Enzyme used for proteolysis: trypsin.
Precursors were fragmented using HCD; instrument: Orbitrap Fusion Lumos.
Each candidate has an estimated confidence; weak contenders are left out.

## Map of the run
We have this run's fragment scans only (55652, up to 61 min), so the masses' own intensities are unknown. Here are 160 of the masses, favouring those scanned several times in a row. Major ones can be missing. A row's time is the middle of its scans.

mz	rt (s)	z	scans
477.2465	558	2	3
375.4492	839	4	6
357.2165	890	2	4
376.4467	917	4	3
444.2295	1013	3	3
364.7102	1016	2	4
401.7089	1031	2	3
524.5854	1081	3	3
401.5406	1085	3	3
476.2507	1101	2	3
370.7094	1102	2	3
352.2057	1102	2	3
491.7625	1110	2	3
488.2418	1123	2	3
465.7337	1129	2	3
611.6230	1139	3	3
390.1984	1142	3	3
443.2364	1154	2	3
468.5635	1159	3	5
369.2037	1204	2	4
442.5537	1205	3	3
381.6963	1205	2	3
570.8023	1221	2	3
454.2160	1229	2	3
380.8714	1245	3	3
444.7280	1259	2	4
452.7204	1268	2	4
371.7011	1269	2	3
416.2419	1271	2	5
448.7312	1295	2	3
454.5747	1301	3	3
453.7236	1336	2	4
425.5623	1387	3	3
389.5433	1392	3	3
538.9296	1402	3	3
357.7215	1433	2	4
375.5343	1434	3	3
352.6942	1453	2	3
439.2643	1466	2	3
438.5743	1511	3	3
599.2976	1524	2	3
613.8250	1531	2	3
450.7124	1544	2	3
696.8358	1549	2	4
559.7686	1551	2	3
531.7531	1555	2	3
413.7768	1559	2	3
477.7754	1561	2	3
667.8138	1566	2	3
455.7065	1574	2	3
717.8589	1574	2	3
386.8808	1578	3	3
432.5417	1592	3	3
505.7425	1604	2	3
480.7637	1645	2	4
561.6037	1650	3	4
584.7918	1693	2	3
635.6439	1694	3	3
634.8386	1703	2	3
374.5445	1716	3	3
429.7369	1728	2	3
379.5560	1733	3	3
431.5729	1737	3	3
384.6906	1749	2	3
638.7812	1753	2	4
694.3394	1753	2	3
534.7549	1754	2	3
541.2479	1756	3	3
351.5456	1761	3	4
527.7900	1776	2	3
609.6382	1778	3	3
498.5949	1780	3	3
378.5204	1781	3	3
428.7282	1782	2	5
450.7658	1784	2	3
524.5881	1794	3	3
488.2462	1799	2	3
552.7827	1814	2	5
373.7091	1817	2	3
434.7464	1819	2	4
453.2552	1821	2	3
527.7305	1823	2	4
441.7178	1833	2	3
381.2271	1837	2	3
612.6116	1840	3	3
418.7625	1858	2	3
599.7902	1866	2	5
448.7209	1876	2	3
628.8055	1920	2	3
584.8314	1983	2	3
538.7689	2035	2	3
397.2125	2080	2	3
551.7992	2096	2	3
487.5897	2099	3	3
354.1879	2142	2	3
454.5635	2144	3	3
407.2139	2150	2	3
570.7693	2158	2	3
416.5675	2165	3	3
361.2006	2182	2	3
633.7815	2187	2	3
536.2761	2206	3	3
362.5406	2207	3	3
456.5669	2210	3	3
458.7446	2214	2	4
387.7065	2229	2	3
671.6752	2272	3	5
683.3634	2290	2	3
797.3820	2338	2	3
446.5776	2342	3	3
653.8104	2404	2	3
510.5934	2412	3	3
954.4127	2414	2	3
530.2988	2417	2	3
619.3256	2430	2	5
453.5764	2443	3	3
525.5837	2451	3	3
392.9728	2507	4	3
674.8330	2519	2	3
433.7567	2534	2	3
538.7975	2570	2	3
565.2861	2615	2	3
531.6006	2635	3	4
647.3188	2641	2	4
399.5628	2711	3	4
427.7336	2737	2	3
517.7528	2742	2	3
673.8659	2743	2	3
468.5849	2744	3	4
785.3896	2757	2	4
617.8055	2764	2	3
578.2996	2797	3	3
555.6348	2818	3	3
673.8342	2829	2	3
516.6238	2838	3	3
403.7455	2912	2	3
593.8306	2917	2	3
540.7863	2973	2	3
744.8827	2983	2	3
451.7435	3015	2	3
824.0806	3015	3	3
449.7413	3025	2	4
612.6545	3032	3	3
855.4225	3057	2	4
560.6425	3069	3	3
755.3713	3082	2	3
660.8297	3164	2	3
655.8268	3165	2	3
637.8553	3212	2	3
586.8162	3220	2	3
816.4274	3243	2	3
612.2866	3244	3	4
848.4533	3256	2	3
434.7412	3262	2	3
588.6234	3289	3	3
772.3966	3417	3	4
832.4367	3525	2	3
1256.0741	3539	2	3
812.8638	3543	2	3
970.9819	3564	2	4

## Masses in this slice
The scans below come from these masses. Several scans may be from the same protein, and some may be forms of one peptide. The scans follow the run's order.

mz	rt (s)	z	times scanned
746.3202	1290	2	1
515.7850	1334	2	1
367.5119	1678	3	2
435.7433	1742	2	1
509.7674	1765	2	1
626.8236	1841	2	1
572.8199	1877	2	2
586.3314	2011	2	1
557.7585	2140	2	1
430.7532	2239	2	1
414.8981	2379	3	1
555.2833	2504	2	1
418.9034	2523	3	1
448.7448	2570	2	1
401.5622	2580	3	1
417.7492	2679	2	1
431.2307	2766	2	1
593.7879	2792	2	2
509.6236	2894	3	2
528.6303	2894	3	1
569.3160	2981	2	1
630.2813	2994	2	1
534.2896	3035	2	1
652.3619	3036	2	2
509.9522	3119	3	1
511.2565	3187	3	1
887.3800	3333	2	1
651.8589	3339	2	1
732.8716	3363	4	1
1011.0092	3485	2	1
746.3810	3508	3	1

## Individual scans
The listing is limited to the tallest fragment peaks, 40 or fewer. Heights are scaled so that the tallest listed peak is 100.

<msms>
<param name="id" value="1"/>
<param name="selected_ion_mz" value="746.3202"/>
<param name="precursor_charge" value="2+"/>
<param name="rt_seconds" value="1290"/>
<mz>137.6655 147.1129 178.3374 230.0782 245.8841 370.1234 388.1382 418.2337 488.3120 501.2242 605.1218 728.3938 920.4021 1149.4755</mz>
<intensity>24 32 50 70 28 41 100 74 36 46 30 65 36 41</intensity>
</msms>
Ions assigned: y1 147.1129; y4 418.2337; y9 920.4021; y11 1149.4755; b2 230.0782
ID: DNLDNGSDENPSSK
Estimated probability: 0.90
Could also be: none

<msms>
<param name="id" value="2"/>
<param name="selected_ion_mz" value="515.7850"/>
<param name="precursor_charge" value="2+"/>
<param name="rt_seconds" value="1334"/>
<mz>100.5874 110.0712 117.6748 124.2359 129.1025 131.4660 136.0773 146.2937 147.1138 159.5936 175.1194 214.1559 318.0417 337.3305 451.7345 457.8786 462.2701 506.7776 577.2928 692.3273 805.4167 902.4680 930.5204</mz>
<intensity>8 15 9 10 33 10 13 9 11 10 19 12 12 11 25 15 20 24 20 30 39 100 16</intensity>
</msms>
Ions assigned: y1 175.1194; y4 462.2701; y5 577.2928; y6 692.3273; y7 805.4167; y8 902.4680; y8^2 451.7345; precursor-H2O^2 506.7776
ID: KPLDN(deam)SSIR
Estimated probability: 0.99
Could also be: none

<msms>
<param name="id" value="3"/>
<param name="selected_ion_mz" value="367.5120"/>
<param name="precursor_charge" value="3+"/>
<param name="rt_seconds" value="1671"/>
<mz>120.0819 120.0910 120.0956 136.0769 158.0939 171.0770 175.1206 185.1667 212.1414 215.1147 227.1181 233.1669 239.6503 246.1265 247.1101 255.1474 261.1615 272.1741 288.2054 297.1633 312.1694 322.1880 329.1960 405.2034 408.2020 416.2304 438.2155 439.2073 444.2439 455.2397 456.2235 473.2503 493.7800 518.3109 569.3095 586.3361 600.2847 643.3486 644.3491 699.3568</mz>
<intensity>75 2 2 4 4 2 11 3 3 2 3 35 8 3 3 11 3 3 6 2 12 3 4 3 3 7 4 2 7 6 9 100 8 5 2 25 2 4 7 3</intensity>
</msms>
Ions assigned: y1 175.1206; y3^2 239.6503; y4^2 297.1633; y6^2 405.2034; y1-NH3 158.0939; imm(F) 120.0819; imm(Y) 136.0769
ID: QYTDDFRR
Estimated probability: 0.90
Could also be: none

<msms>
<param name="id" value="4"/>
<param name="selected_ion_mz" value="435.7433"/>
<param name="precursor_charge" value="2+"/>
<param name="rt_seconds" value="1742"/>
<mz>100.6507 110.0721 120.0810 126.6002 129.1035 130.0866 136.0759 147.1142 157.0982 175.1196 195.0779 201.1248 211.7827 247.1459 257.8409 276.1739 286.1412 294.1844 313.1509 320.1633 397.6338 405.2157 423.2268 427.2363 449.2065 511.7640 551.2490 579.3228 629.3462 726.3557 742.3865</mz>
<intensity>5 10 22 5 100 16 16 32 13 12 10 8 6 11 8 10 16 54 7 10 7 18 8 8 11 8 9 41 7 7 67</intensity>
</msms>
Ions assigned: y1 147.1142; y2 294.1844; y3 423.2268; y5 579.3228; y6 742.3865; y1-H2O 129.1035; y1-NH3 130.0866; y2-H2O 276.1739; y3-H2O 405.2157; precursor-NH3^2 427.2363; internal GV 157.0982; internal GVE 286.1412; internal YGV 320.1633; internal YGVE 449.2065; imm(F) 120.0810; imm(Y) 136.0759
ID: KYGVEFK
Estimated probability: 0.98
Could also be: none

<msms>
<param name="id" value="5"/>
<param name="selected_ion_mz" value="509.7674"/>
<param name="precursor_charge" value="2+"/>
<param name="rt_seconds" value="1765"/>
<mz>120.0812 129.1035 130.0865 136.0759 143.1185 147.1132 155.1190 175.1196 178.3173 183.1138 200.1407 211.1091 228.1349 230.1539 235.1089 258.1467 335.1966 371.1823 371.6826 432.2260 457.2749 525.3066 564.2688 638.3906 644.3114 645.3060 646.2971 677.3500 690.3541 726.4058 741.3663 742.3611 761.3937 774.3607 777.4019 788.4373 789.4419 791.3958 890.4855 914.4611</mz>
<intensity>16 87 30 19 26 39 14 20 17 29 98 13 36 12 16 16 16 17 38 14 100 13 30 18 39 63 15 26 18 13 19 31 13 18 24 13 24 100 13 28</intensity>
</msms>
Ions assigned: y1 147.1132; y3 335.1966; y5 564.2688; y6 677.3500; y7 791.3958; b2 228.1349; y1-H2O 129.1035; y1-NH3 130.0865; y2-H2O 230.1539; y7-NH3 774.3607; b2-NH3 211.1091; a2 200.1407
ID: NLNLDNSTK
Estimated probability: 0.99
Could also be: none

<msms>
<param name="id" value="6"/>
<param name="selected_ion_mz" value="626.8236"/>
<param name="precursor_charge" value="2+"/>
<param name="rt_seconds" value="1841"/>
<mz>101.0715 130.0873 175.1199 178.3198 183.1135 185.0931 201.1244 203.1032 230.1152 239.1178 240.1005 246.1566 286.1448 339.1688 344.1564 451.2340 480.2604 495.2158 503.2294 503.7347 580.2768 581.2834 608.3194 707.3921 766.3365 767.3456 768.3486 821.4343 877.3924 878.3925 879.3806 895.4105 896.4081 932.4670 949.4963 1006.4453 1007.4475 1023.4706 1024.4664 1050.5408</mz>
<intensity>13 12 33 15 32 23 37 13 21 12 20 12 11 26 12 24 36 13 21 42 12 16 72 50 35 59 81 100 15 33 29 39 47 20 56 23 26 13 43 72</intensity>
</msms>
Ions assigned: y1 175.1199; y2 246.1566; y4 480.2604; y5 608.3194; y6 707.3921; y7 821.4343; y8 949.4963; y9 1050.5408; b2 203.1032; y8-NH3 932.4670; b2-H2O 185.0931; b3-H2O 286.1448; internal TQN 344.1564; imm(Q) 101.0715
ID: TTTQNVQAYAR
Estimated probability: 0.99
Could also be: none

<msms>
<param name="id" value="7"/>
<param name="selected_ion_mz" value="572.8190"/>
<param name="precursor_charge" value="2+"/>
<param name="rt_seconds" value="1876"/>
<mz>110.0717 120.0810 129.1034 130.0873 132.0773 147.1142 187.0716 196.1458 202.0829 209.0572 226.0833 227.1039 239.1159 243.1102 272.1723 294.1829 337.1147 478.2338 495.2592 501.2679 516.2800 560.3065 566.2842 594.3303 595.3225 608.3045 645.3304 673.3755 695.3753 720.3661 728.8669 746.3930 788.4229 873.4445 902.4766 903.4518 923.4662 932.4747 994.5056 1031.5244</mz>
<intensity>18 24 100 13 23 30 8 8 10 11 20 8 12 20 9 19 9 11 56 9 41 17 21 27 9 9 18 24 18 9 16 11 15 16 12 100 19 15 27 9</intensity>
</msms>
Ions assigned: y1 147.1142; y5 560.3065; y6 673.3755; y7 788.4229; y8 903.4518; y9 1031.5244; y9^2 516.2800; y1-H2O 129.1034; y1-NH3 130.0873
ID: LKDDLAENVK
Estimated probability: 0.99
Could also be: none

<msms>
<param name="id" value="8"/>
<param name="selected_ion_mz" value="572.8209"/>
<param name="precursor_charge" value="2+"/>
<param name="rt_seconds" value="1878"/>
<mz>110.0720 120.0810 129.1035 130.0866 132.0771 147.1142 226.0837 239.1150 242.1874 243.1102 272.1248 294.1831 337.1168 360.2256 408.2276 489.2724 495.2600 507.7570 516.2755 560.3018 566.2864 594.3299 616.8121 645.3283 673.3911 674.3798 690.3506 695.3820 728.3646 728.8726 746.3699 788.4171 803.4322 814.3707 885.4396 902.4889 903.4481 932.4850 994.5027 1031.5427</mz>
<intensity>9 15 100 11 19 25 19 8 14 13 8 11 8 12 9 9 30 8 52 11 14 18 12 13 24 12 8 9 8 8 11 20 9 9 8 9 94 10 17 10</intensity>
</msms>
The same precursor as scan 7 and at about the same time. Shared peaks include scan 7's y1, y5, y6, y7, y8, y9 and y9^2.
Ions assigned: y1 147.1142; y3 360.2256; y4 489.2724; y5 560.3018; y6 673.3911; y7 788.4171; y8 903.4481; y9 1031.5427; y9^2 516.2755; b2 242.1874; y1-H2O 129.1035; y1-NH3 130.0866; y8-H2O 885.4396; y9-NH3^2 507.7570
ID: LKDDLAENVK
Estimated probability: 0.99
Could also be: none

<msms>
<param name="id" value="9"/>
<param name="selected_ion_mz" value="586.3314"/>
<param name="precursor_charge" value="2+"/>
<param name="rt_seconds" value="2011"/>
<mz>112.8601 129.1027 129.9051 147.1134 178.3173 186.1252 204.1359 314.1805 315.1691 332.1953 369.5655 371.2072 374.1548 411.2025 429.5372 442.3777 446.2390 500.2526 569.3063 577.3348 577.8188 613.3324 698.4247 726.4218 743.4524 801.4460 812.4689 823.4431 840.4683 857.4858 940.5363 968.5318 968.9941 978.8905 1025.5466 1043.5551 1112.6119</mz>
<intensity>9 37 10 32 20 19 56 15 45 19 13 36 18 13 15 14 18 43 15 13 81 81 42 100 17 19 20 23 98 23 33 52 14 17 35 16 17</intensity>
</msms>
Ions assigned: y1 147.1134; y2 204.1359; y3 332.1953; y4 446.2390; y7 801.4460; b3 371.2072; b4 500.2526; b5 613.3324; b6 726.4218; b7 840.4683; b8 968.5318; b9 1025.5466; y1-H2O 129.1027; y2-H2O 186.1252; y3-NH3 315.1691; b7-NH3 823.4431; a6 698.4247; a7 812.4689; precursor-H2O^2 577.3348; precursor-NH3^2 577.8188
ID: RVDEILNQGK
Estimated probability: 0.99
Could also be: none

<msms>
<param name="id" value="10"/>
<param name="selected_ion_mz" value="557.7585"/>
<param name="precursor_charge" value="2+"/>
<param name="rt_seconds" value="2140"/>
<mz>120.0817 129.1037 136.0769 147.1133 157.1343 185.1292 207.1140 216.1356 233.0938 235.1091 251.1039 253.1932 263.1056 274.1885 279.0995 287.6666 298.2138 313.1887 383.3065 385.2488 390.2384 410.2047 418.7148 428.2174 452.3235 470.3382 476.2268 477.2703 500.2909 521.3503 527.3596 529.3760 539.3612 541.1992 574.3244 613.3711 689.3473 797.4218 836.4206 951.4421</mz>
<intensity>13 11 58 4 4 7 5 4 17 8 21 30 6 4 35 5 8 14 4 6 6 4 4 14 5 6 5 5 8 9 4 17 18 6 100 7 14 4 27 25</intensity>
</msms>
Ions assigned: y1 147.1133; y3 390.2384; y4 477.2703; y5 574.3244; y5^2 287.6666; y6 689.3473; y7 836.4206; y7^2 418.7148; y8 951.4421; y8^2 476.2268; b2 279.0995; b4 541.1992; y1-H2O 129.1037; y7-NH3^2 410.2047; a2 251.1039; internal SK 216.1356; internal DF-CO 235.1091; internal DF 263.1056; internal PSK 313.1887; internal DPSK 428.2174; imm(F) 120.0817; imm(Y) 136.0769
ID: YDFDPSKDK
Estimated probability: 0.99
Could also be: none

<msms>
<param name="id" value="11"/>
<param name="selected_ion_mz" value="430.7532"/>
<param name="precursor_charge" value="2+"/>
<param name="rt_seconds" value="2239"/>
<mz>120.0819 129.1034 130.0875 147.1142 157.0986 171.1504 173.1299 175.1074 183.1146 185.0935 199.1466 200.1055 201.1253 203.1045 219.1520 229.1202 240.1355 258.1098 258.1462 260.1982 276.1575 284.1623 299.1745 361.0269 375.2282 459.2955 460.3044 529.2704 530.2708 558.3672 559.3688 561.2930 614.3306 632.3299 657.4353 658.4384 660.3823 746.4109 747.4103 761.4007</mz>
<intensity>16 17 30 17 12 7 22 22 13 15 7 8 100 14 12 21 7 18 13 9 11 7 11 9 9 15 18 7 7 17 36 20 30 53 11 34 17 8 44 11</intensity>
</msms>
Ions assigned: y1 147.1142; y7 746.4109; b2 201.1253; y1-H2O 129.1034; y1-NH3 130.0875; y5-NH3 529.2704; b2-H2O 183.1146; a2 173.1299; y5-NH3 iso1 530.2708; y7 iso1 747.4103
ID: LSLQEAAK picked at isotope +1
Estimated probability: 0.40
Could also be: none

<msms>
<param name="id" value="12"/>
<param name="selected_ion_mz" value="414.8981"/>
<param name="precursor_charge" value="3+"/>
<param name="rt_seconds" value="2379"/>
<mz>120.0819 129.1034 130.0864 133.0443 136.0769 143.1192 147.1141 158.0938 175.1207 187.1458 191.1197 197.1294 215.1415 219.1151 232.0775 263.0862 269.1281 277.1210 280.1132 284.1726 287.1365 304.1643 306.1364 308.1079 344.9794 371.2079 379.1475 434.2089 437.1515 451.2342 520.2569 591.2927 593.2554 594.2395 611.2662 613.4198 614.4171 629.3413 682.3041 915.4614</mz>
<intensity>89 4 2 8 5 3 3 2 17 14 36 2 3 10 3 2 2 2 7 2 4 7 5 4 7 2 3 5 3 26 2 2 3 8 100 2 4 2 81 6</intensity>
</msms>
Ions assigned: y1 147.1141; y2 284.1726; y3 371.2079; y8 915.4614; b2 215.1415; y1-H2O 129.1034; y1-NH3 130.0864; b2-H2O 197.1294; a2 187.1458
ID: ITISETNLSHK
Estimated probability: 0.90
Could also be: none

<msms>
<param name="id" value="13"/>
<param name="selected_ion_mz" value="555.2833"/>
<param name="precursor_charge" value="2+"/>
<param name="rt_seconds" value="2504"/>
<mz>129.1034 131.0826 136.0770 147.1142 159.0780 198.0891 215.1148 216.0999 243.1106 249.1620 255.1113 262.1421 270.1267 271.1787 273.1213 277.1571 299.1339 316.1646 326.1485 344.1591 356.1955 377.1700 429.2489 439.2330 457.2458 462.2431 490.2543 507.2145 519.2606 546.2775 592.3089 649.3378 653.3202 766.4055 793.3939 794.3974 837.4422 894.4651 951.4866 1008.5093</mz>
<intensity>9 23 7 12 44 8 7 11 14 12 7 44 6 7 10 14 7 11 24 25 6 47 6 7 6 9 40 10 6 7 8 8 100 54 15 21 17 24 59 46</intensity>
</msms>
Ions assigned: y1 147.1142; y2 262.1421; y3 377.1700; y4 490.2543; y5 653.3202; y6 766.4055; y7 837.4422; y8 894.4651; y9 951.4866; y10 1008.5093; b2 159.0780; b3 216.0999; b4 273.1213; b5 344.1591; b6 457.2458; y1-H2O 129.1034; b3-H2O 198.0891; b4-H2O 255.1113; b5-H2O 326.1485; b6-H2O 439.2330; a2 131.0826; a5 316.1646; a6 429.2489; precursor-H2O^2 546.2775; internal GGGA 243.1106; internal IY-CO 249.1620; internal IY 277.1571; internal YIDD 507.2145; imm(Y) 136.0770
ID: TGGGAIYIDDK
Estimated probability: 0.99
Could also be: none

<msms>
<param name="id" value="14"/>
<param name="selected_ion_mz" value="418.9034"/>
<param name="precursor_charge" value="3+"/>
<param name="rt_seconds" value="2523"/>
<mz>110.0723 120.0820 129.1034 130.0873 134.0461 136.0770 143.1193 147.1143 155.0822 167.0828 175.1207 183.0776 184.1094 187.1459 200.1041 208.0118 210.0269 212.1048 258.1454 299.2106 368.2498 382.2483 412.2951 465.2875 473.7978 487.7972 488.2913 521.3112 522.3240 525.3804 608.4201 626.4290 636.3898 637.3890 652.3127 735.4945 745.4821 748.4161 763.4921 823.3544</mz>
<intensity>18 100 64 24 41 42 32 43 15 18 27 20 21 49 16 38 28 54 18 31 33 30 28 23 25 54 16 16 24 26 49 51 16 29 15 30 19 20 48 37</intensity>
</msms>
Ions assigned: y1 147.1143; y3^2 187.1459; y1-H2O 129.1034; y1-NH3 130.0873; imm(H) 110.0723; imm(F) 120.0820
ID: KGPFADEHLLK
Estimated probability: 0.45
Could also be: none

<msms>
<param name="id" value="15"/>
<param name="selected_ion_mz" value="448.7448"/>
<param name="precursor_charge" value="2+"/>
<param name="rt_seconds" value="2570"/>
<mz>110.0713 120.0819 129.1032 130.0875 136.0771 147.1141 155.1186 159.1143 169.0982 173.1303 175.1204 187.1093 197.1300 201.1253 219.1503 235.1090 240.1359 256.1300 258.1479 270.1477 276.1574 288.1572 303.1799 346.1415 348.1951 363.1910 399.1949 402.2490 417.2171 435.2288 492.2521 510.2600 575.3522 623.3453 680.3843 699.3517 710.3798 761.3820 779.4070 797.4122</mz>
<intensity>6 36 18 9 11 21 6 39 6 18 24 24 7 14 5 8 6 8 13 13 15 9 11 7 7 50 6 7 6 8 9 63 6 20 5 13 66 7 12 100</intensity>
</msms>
Ions assigned: y1 147.1141; y2 276.1574; y3 363.1910; y4 510.2600; y5 623.3453; y6 710.3798; y7 797.4122; b2 187.1093; y1-H2O 129.1032; y1-NH3 130.0875; y2-H2O 258.1479; y4-H2O 492.2521; y7-H2O 779.4070; b2-H2O 169.0982; b3-H2O 256.1300; a2 159.1143; internal SI-CO 173.1303; internal SI 201.1253; internal FS 235.1090; internal SSI-H2O 270.1477; internal SSI 288.1572; internal SIF 348.1951; internal SSIF 435.2288; imm(F) 120.0819
ID: VSSIFSEK
Estimated probability: 0.99
Could also be: none

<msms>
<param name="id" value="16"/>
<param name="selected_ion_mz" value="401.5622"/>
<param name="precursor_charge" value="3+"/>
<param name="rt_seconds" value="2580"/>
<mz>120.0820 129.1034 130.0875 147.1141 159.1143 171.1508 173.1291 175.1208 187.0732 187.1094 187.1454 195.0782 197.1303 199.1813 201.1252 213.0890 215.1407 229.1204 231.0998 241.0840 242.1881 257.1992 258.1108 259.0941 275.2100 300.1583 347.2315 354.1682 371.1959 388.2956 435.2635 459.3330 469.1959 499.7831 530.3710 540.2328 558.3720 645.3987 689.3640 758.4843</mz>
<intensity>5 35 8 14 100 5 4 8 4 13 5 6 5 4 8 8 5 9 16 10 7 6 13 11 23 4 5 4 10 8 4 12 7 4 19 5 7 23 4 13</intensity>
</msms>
Ions assigned: y1 147.1141; y2 275.2100; y3 388.2956; y4 459.3330; y5 530.3710; y6 645.3987; y7 758.4843; b2 187.1094; y1-H2O 129.1034; y1-NH3 130.0875; y2-H2O 257.1992; y8-H2O^2 435.2635; y9-H2O^2 499.7831; a2 159.1143; internal N(deam)A 187.0732; internal VE-CO 201.1252; internal VE 229.1204; internal EE-CO 231.0998; internal EE-H2O 241.0840; internal IK 242.1881; internal N(deam)AA 258.1108; internal EE 259.0941; internal LN(deam)A 300.1583; internal LN(deam)AA 371.1959
ID: SVEELN(deam)AAIKK
Estimated probability: 0.99
Could also be: none

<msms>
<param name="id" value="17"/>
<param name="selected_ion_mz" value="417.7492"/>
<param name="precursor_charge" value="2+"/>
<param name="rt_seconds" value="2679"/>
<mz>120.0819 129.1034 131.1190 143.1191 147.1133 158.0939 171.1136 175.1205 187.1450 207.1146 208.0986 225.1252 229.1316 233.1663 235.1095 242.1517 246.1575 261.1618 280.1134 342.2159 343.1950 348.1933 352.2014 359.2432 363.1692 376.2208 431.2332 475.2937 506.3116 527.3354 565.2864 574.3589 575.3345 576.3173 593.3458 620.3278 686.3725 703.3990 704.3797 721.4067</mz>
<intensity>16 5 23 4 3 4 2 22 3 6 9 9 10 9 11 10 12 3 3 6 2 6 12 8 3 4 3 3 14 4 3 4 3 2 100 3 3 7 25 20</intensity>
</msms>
Ions assigned: y1 175.1205; y2 246.1575; y3 359.2432; y4 506.3116; y5 593.3458; y6 721.4067; b2 242.1517; y1-NH3 158.0939; y2-NH3 229.1316; y3-NH3 342.2159; y5-H2O 575.3345; y5-NH3 576.3173; y6-H2O 703.3990; y6-NH3 704.3797; y6-H2O^2 352.2014; b2-NH3 225.1252; internal SF-CO 207.1146; internal FI-CO 233.1663; internal SF 235.1095; internal FI 261.1618; internal SFI 348.1933; internal QSF 363.1692; imm(F) 120.0819
ID: LQSFIAR
Estimated probability: 0.99
Could also be: none

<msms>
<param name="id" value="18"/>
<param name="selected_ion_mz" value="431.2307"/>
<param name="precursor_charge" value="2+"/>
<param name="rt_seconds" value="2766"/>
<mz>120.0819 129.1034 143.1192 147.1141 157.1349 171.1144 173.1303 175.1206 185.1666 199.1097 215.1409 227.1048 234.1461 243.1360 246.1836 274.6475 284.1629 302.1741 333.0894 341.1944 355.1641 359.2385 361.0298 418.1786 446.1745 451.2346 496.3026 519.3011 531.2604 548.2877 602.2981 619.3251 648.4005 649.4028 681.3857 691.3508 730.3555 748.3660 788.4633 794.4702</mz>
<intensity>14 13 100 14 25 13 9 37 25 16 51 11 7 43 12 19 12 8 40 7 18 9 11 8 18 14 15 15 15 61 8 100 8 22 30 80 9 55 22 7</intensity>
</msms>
Ions assigned: y1 175.1206; y3 451.2346; y4 548.2877; y4^2 274.6475; y5 619.3251; y6 748.3660; b2 243.1360; y4-NH3 531.2604; y5-NH3 602.2981; y6-H2O 730.3555; a2 215.1409; imm(F) 120.0819
ID: IEAPFER
Estimated probability: 0.99
Could also be: none

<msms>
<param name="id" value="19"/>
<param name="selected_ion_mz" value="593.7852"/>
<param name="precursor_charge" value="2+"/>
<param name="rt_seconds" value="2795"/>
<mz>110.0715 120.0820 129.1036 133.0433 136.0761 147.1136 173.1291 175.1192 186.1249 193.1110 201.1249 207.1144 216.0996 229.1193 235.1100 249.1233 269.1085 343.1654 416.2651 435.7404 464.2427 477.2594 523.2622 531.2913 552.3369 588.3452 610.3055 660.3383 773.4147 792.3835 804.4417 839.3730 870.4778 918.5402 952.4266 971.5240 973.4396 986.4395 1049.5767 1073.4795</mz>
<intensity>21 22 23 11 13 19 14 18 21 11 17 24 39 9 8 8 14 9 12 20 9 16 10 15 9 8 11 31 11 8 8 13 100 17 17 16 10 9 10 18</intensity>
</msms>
Ions assigned: y1 175.1192; y4 523.2622; y5 610.3055; y7 839.3730; y8 986.4395; y9 1073.4795; b2 201.1249; a2 173.1291; imm(F) 120.0820; imm(Y) 136.0761
ID: ISFNN(deam)SYANR
Estimated probability: 0.55
Could also be: ISFN(deam)NSYANR 0.45

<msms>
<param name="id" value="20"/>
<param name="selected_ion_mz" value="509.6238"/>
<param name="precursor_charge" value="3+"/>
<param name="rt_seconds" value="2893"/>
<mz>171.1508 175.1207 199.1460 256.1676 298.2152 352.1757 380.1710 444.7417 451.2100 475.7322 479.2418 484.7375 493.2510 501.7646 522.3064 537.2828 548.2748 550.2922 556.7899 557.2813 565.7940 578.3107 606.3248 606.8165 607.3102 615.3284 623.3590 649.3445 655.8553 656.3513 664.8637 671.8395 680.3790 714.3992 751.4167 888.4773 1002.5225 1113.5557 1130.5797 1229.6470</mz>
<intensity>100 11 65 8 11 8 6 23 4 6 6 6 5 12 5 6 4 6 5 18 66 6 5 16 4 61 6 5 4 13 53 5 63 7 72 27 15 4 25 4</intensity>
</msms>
Ions assigned: y1 175.1207; y4 522.3064; y5 623.3590; y6 680.3790; y7 751.4167; y8 888.4773; y8^2 444.7417; y9 1002.5225; y9^2 501.7646; y10^2 537.2828; y11 1130.5797; y11^2 565.7940; y12 1229.6470; y12^2 615.3284; y13^2 664.8637; y14^2 714.3992; b2 199.1460; b3 298.2152; y5-NH3 606.3248; y9-NH3^2 493.2510; y11-NH3 1113.5557; y11-H2O^2 556.7899; y11-NH3^2 557.2813; y12-NH3^2 606.8165; y13-H2O^2 655.8553; y13-NH3^2 656.3513; a2 171.1508; internal VVG 256.1676; internal GANH 380.1710
ID: VVVVGANHAGTSFIR
Estimated probability: 0.99
Could also be: none

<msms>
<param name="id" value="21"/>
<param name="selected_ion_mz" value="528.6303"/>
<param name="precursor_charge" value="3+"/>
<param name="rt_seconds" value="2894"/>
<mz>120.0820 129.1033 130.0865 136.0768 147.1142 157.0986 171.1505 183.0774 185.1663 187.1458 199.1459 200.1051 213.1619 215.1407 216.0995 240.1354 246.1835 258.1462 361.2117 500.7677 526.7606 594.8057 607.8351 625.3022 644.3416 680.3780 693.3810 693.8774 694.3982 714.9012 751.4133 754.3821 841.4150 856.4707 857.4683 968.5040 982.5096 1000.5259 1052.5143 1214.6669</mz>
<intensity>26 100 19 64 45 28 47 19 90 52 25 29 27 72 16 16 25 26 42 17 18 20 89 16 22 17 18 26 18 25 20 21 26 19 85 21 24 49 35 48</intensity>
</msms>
Ions assigned: y6 680.3780; y7 751.4133; y13^2 693.3810; b2 199.1459; a2 171.1505; imm(F) 120.0820; y13^2 iso1 693.8774
ID: VVVVGANH(cam)AGTSFIR
Estimated probability: 0.35
Could also be: none

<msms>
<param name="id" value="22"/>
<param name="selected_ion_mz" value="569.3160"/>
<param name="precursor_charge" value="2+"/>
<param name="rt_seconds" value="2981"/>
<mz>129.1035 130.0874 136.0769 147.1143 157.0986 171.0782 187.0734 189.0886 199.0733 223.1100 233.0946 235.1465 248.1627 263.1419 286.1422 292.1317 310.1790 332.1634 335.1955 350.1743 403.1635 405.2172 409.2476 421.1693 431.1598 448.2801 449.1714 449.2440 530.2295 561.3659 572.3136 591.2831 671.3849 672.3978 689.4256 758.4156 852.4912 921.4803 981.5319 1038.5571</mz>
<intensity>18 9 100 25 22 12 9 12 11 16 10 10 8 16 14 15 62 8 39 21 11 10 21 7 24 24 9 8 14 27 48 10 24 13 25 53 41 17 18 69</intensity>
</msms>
Ions assigned: y1 147.1143; y2 248.1627; y3 335.1955; y4 448.2801; y5 561.3659; y6 689.4256; y7 852.4912; y8 981.5319; y9 1038.5571; b2 157.0986; b3 286.1422; y1-NH3 130.0874; y6-NH3 672.3978; a2 129.1035; internal ST-H2O 171.0782; internal GE 187.0734; internal ST 189.0886; internal YQ 292.1317; internal YQL 405.2172; imm(Y) 136.0769
ID: VGEYQLISTK
Estimated probability: 0.99
Could also be: none
Further peaks fit a co-eluting peptide: ESYSVYVYK (2+, m/z 569.28): y2 310.1790; y3 409.2476; y4 572.3136; y5 671.3849; y6 758.4156; y7 921.4803

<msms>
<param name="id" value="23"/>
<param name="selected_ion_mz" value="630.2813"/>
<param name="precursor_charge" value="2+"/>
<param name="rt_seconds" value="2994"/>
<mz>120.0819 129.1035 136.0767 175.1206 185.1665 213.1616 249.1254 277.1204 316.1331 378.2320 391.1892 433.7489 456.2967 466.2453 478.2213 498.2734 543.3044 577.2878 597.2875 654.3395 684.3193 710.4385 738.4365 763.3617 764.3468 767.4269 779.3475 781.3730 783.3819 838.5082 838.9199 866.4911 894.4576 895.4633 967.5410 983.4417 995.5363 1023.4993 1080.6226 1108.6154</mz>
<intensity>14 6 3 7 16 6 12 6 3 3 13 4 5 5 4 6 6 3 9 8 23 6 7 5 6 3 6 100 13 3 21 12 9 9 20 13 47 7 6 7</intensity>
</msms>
Ions assigned: y3 391.1892; y4 478.2213; y5 577.2878; y7 779.3475; y9 983.4417; b2 277.1204; y1-H2O 129.1035; b3-H2O 316.1331; a2 249.1254; imm(F) 120.0819
ID: FEGFSDVSDEK
Estimated probability: 0.99
Could also be: none

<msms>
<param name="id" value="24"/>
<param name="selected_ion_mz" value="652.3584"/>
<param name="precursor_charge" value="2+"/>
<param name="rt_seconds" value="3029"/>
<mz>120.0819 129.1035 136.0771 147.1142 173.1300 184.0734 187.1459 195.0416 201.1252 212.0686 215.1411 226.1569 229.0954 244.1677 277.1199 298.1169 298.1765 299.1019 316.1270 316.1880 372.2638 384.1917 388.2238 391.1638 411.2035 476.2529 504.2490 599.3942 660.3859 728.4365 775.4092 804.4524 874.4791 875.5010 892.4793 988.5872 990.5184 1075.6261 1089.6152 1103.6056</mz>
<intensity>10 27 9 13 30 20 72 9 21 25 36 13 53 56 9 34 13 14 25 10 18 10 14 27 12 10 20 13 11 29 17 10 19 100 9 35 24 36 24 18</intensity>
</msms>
Ions assigned: y1 147.1142; y2 244.1677; y3 372.2638; y5 599.3942; y6 728.4365; y7 875.5010; y8 988.5872; y9 1075.6261; b2 229.0954; b3 316.1270; y1-H2O 129.1035; y2-H2O 226.1569; b2-NH3 212.0686; b3-H2O 298.1169; b3-NH3 299.1019; b4-H2O 411.2035; internal SL-CO 173.1300; internal SL 201.1252; internal FE 277.1199; internal FEN 391.1638; internal LFEN 504.2490; imm(F) 120.0819
ID: NNSLFENLKPK
Estimated probability: 0.99
Could also be: none

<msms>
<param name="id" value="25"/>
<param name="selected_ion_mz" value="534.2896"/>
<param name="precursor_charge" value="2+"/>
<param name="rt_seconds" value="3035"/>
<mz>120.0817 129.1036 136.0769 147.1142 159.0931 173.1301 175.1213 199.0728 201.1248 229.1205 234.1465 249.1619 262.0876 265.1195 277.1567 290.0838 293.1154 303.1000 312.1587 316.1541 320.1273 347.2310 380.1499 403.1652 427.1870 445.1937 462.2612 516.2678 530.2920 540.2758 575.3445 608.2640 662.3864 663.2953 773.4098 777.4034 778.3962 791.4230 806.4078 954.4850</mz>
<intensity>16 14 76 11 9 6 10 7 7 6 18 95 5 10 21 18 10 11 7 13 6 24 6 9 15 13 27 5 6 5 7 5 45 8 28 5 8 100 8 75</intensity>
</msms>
Ions assigned: y1 147.1142; y2 234.1465; y3 347.2310; y4 462.2612; y5 575.3445; y7 791.4230; y8 954.4850; b2 277.1567; y1-H2O 129.1036; y7-H2O 773.4098; a2 249.1619; internal SI-CO 173.1301; internal SI 201.1248; internal ID 229.1205; internal YE-CO 265.1195; internal YE 293.1154; internal SID 316.1541; internal YES 380.1499; internal ESID 445.1937; imm(Y) 136.0769
ID: IYESIDLSK
Estimated probability: 0.99
Could also be: none

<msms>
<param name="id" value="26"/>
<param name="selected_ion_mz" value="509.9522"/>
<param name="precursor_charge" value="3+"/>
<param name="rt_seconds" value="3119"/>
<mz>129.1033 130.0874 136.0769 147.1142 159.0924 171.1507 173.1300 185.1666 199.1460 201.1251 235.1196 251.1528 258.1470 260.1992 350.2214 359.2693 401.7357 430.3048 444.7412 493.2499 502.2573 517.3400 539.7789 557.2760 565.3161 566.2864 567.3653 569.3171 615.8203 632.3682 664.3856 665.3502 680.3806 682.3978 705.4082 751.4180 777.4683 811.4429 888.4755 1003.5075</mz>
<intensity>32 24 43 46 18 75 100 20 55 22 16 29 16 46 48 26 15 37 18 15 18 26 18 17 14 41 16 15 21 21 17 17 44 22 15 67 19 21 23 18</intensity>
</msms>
Relative to scan 20, this peptide measures about 0.99 Da heavier. Shared peaks include scan 20's b2, y6, y7, y8 and y8^2. Moved by the same mass, divided by the ion's charge: scan 20's y9 to 1003.5075, y9^2 to 502.2573, y11^2 to 566.2864, y12^2 to 615.8203, y13^2 to 665.3502.
Ions assigned: y6 680.3806; y7 751.4180; y8 888.4755; y8^2 444.7412; y9 1003.5075; y9^2 502.2573; y11^2 566.2864; y12^2 615.8203; y13^2 665.3502; b2 199.1460; y9-H2O^2 493.2499; y11-H2O^2 557.2760; a2 171.1507
ID: VVVVGAN(deam)HAGTSFIR
Estimated probability: 0.99
Could also be: none

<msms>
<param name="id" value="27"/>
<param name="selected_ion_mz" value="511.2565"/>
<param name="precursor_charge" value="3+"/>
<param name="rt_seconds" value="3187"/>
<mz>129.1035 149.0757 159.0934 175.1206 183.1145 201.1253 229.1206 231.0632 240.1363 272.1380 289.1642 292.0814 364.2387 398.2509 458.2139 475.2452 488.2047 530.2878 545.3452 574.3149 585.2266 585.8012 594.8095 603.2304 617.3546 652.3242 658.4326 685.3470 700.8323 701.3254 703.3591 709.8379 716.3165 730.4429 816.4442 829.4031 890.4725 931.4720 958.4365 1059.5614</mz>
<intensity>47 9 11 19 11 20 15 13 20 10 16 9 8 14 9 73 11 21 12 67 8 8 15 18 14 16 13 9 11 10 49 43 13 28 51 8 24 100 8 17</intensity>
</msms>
Ions assigned: y1 175.1206; y2 289.1642; y3 475.2452; y4 574.3149; y5 703.3591; y6 816.4442; y7 931.4720; y8 1059.5614; y8^2 530.2878; y9^2 594.8095; y10^2 652.3242; y11^2 709.8379; b2 229.1206; b6 716.3165; b7 829.4031; b8 958.4365; y2-NH3 272.1380; y3-NH3 458.2139; y5-H2O 685.3470; y9-H2O^2 585.8012; y11-H2O^2 700.8323; y11-NH3^2 701.3254; a2 201.1253; internal DD 231.0632; internal DDEK 488.2047; imm(W) 159.0934
ID: IDDEKDLEVWNR
Estimated probability: 0.99
Could also be: none

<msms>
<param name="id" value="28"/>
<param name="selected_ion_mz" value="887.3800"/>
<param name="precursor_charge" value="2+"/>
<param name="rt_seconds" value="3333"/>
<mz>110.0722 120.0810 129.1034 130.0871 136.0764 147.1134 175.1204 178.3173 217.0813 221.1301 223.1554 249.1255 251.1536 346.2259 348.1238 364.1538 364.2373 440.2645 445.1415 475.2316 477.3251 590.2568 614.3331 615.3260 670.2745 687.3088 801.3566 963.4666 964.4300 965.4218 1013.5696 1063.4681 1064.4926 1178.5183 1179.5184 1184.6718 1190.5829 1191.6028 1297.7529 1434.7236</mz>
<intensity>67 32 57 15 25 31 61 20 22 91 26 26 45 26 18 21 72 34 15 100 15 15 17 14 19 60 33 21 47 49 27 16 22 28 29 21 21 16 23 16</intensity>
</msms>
Ions assigned: y1 175.1204; y4 475.2316; y5 590.2568; y6 687.3088; y7 801.3566; y8 964.4300; y10 1178.5183; b2 249.1255; b3 364.1538; a2 221.1301; internal DTM 348.1238; imm(F) 120.0810; imm(Y) 136.0764; y10 iso1 1179.5184
ID: TFDTMDVYNPDGQDR
Estimated probability: 0.99
Could also be: none

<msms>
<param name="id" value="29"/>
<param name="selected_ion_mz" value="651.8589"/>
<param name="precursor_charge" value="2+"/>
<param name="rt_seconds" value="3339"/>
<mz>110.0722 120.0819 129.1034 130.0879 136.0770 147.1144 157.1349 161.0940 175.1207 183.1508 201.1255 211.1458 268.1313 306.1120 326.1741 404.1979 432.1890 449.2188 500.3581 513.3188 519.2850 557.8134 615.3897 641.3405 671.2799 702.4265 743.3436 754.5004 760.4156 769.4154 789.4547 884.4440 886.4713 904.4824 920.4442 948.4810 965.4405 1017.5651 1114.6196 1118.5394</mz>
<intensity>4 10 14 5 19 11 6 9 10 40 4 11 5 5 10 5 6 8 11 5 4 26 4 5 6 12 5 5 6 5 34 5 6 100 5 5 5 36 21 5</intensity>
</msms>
Ions assigned: y1 175.1207; y4 500.3581; y5 615.3897; y6 702.4265; y7 789.4547; y8 904.4824; y9 1017.5651; y10 1114.6196; y10^2 557.8134; y8-H2O 886.4713; b3-H2O 268.1313; a2 161.0940; internal PI-CO 183.1508; internal PI 211.1458; internal PID 326.1741
ID: TSPIDSSDVILR
Estimated probability: 0.90
Could also be: none

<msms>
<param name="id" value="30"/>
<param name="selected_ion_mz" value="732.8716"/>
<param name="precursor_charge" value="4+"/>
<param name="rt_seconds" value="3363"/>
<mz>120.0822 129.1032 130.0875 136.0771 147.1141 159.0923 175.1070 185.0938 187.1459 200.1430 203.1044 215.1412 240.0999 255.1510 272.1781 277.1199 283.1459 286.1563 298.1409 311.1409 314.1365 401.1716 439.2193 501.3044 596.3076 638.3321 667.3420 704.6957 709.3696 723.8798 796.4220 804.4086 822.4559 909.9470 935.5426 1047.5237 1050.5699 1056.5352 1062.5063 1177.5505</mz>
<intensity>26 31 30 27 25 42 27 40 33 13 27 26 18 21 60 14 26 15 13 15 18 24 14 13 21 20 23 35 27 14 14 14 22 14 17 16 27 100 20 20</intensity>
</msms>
Ions assigned: y1 147.1141; y5 596.3076; y6 667.3420; y7 804.4086; y10 1062.5063; y20^2 1056.5352; y20^3 704.6957; b2 203.1044; y1-H2O 129.1032; y1-NH3 130.0875; y20-H2O^2 1047.5237; b2-H2O 185.0938; b3-H2O 314.1365; b4-H2O 401.1716; a2 175.1070; internal VW 286.1563; internal PTARPD 638.3321; imm(F) 120.0822; imm(W) 159.0923
ID: TTESVWIPTARPDALIN(deam)GSNHASSQFK
Estimated probability: 0.85
Could also be: none

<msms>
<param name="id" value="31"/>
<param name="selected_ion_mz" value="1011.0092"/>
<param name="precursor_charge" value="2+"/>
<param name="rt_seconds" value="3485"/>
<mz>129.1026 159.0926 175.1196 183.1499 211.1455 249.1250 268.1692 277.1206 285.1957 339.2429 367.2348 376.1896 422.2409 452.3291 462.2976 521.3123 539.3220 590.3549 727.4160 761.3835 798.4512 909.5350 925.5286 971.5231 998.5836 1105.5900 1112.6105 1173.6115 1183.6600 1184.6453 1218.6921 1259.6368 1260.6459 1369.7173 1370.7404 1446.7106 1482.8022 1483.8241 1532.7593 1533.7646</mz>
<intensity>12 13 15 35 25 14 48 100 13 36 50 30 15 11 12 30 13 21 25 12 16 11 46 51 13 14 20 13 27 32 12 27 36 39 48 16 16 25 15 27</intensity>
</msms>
Ions assigned: y1 175.1196; y6 761.3835; y8 971.5231; y11 1259.6368; y13 1532.7593; b2 277.1206; b3 376.1896; b11 1260.6459; a2 249.1250; imm(W) 159.0926; y13 iso1 1533.7646
ID: FEVISWSSNPLSEEQIR
Estimated probability: 0.90
Could also be: none

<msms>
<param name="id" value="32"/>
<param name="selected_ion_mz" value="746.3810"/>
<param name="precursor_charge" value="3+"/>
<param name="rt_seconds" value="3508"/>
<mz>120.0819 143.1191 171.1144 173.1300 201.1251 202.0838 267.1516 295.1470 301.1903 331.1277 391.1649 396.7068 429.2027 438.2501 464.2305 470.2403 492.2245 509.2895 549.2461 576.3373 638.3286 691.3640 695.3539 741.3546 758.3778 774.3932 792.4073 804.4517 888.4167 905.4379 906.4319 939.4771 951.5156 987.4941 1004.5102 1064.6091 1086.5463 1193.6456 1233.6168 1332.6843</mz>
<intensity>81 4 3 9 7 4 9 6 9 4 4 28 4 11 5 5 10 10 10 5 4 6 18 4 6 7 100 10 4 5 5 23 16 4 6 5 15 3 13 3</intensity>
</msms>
Ions assigned: y3 301.1903; y4 438.2501; y5 509.2895; y6 638.3286; y7 695.3539; y8 792.4073; y8^2 396.7068; y9 939.4771; y9^2 470.2403; y10 1086.5463; y11 1233.6168; y12 1332.6843; b2 201.1251; b7 758.3778; b8 905.4379; b9 1004.5102; y8-H2O 774.3932; b7-NH3 741.3546; b8-NH3 888.4167; b9-NH3 987.4941; a2 173.1300; internal NS 202.0838; internal FF-CO 267.1516; internal FF 295.1470; internal SNE 331.1277; internal NEF 391.1649; internal PGEAH 492.2245; internal PGEAHG 549.2461; imm(F) 120.0819
ID: LSLNSNEFVFFFPGEAHGPK
Estimated probability: 0.99
Could also be: none

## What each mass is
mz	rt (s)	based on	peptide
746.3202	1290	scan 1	DNLDNGSDENPSSK
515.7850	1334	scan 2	KPLDN(deam)SSIR
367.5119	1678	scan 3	QYTDDFRR
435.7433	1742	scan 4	KYGVEFK
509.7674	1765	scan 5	NLNLDNSTK
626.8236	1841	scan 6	TTTQNVQAYAR
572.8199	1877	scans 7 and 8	LKDDLAENVK
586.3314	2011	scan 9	RVDEILNQGK
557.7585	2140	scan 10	YDFDPSKDK
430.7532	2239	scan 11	LSLQEAAK picked at isotope +1 (only a guess)
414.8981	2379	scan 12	ITISETNLSHK
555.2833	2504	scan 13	TGGGAIYIDDK
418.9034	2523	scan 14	KGPFADEHLLK (only a guess)
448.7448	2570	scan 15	VSSIFSEK
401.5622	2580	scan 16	SVEELN(deam)AAIKK
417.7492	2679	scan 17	LQSFIAR
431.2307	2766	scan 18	IEAPFER
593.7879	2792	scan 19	ISFNN(deam)SYANR (site uncertain)
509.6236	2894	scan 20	VVVVGANHAGTSFIR
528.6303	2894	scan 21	VVVVGANH(cam)AGTSFIR (only a guess)
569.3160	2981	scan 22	VGEYQLISTK
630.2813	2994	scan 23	FEGFSDVSDEK
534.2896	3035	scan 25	IYESIDLSK
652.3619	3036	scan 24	NNSLFENLKPK
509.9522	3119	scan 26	VVVVGAN(deam)HAGTSFIR
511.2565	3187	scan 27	IDDEKDLEVWNR
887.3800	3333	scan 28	TFDTMDVYNPDGQDR
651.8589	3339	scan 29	TSPIDSSDVILR
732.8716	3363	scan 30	TTESVWIPTARPDALIN(deam)GSNHASSQFK
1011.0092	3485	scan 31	FEVISWSSNPLSEEQIR
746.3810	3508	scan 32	LSLNSNEFVFFFPGEAHGPK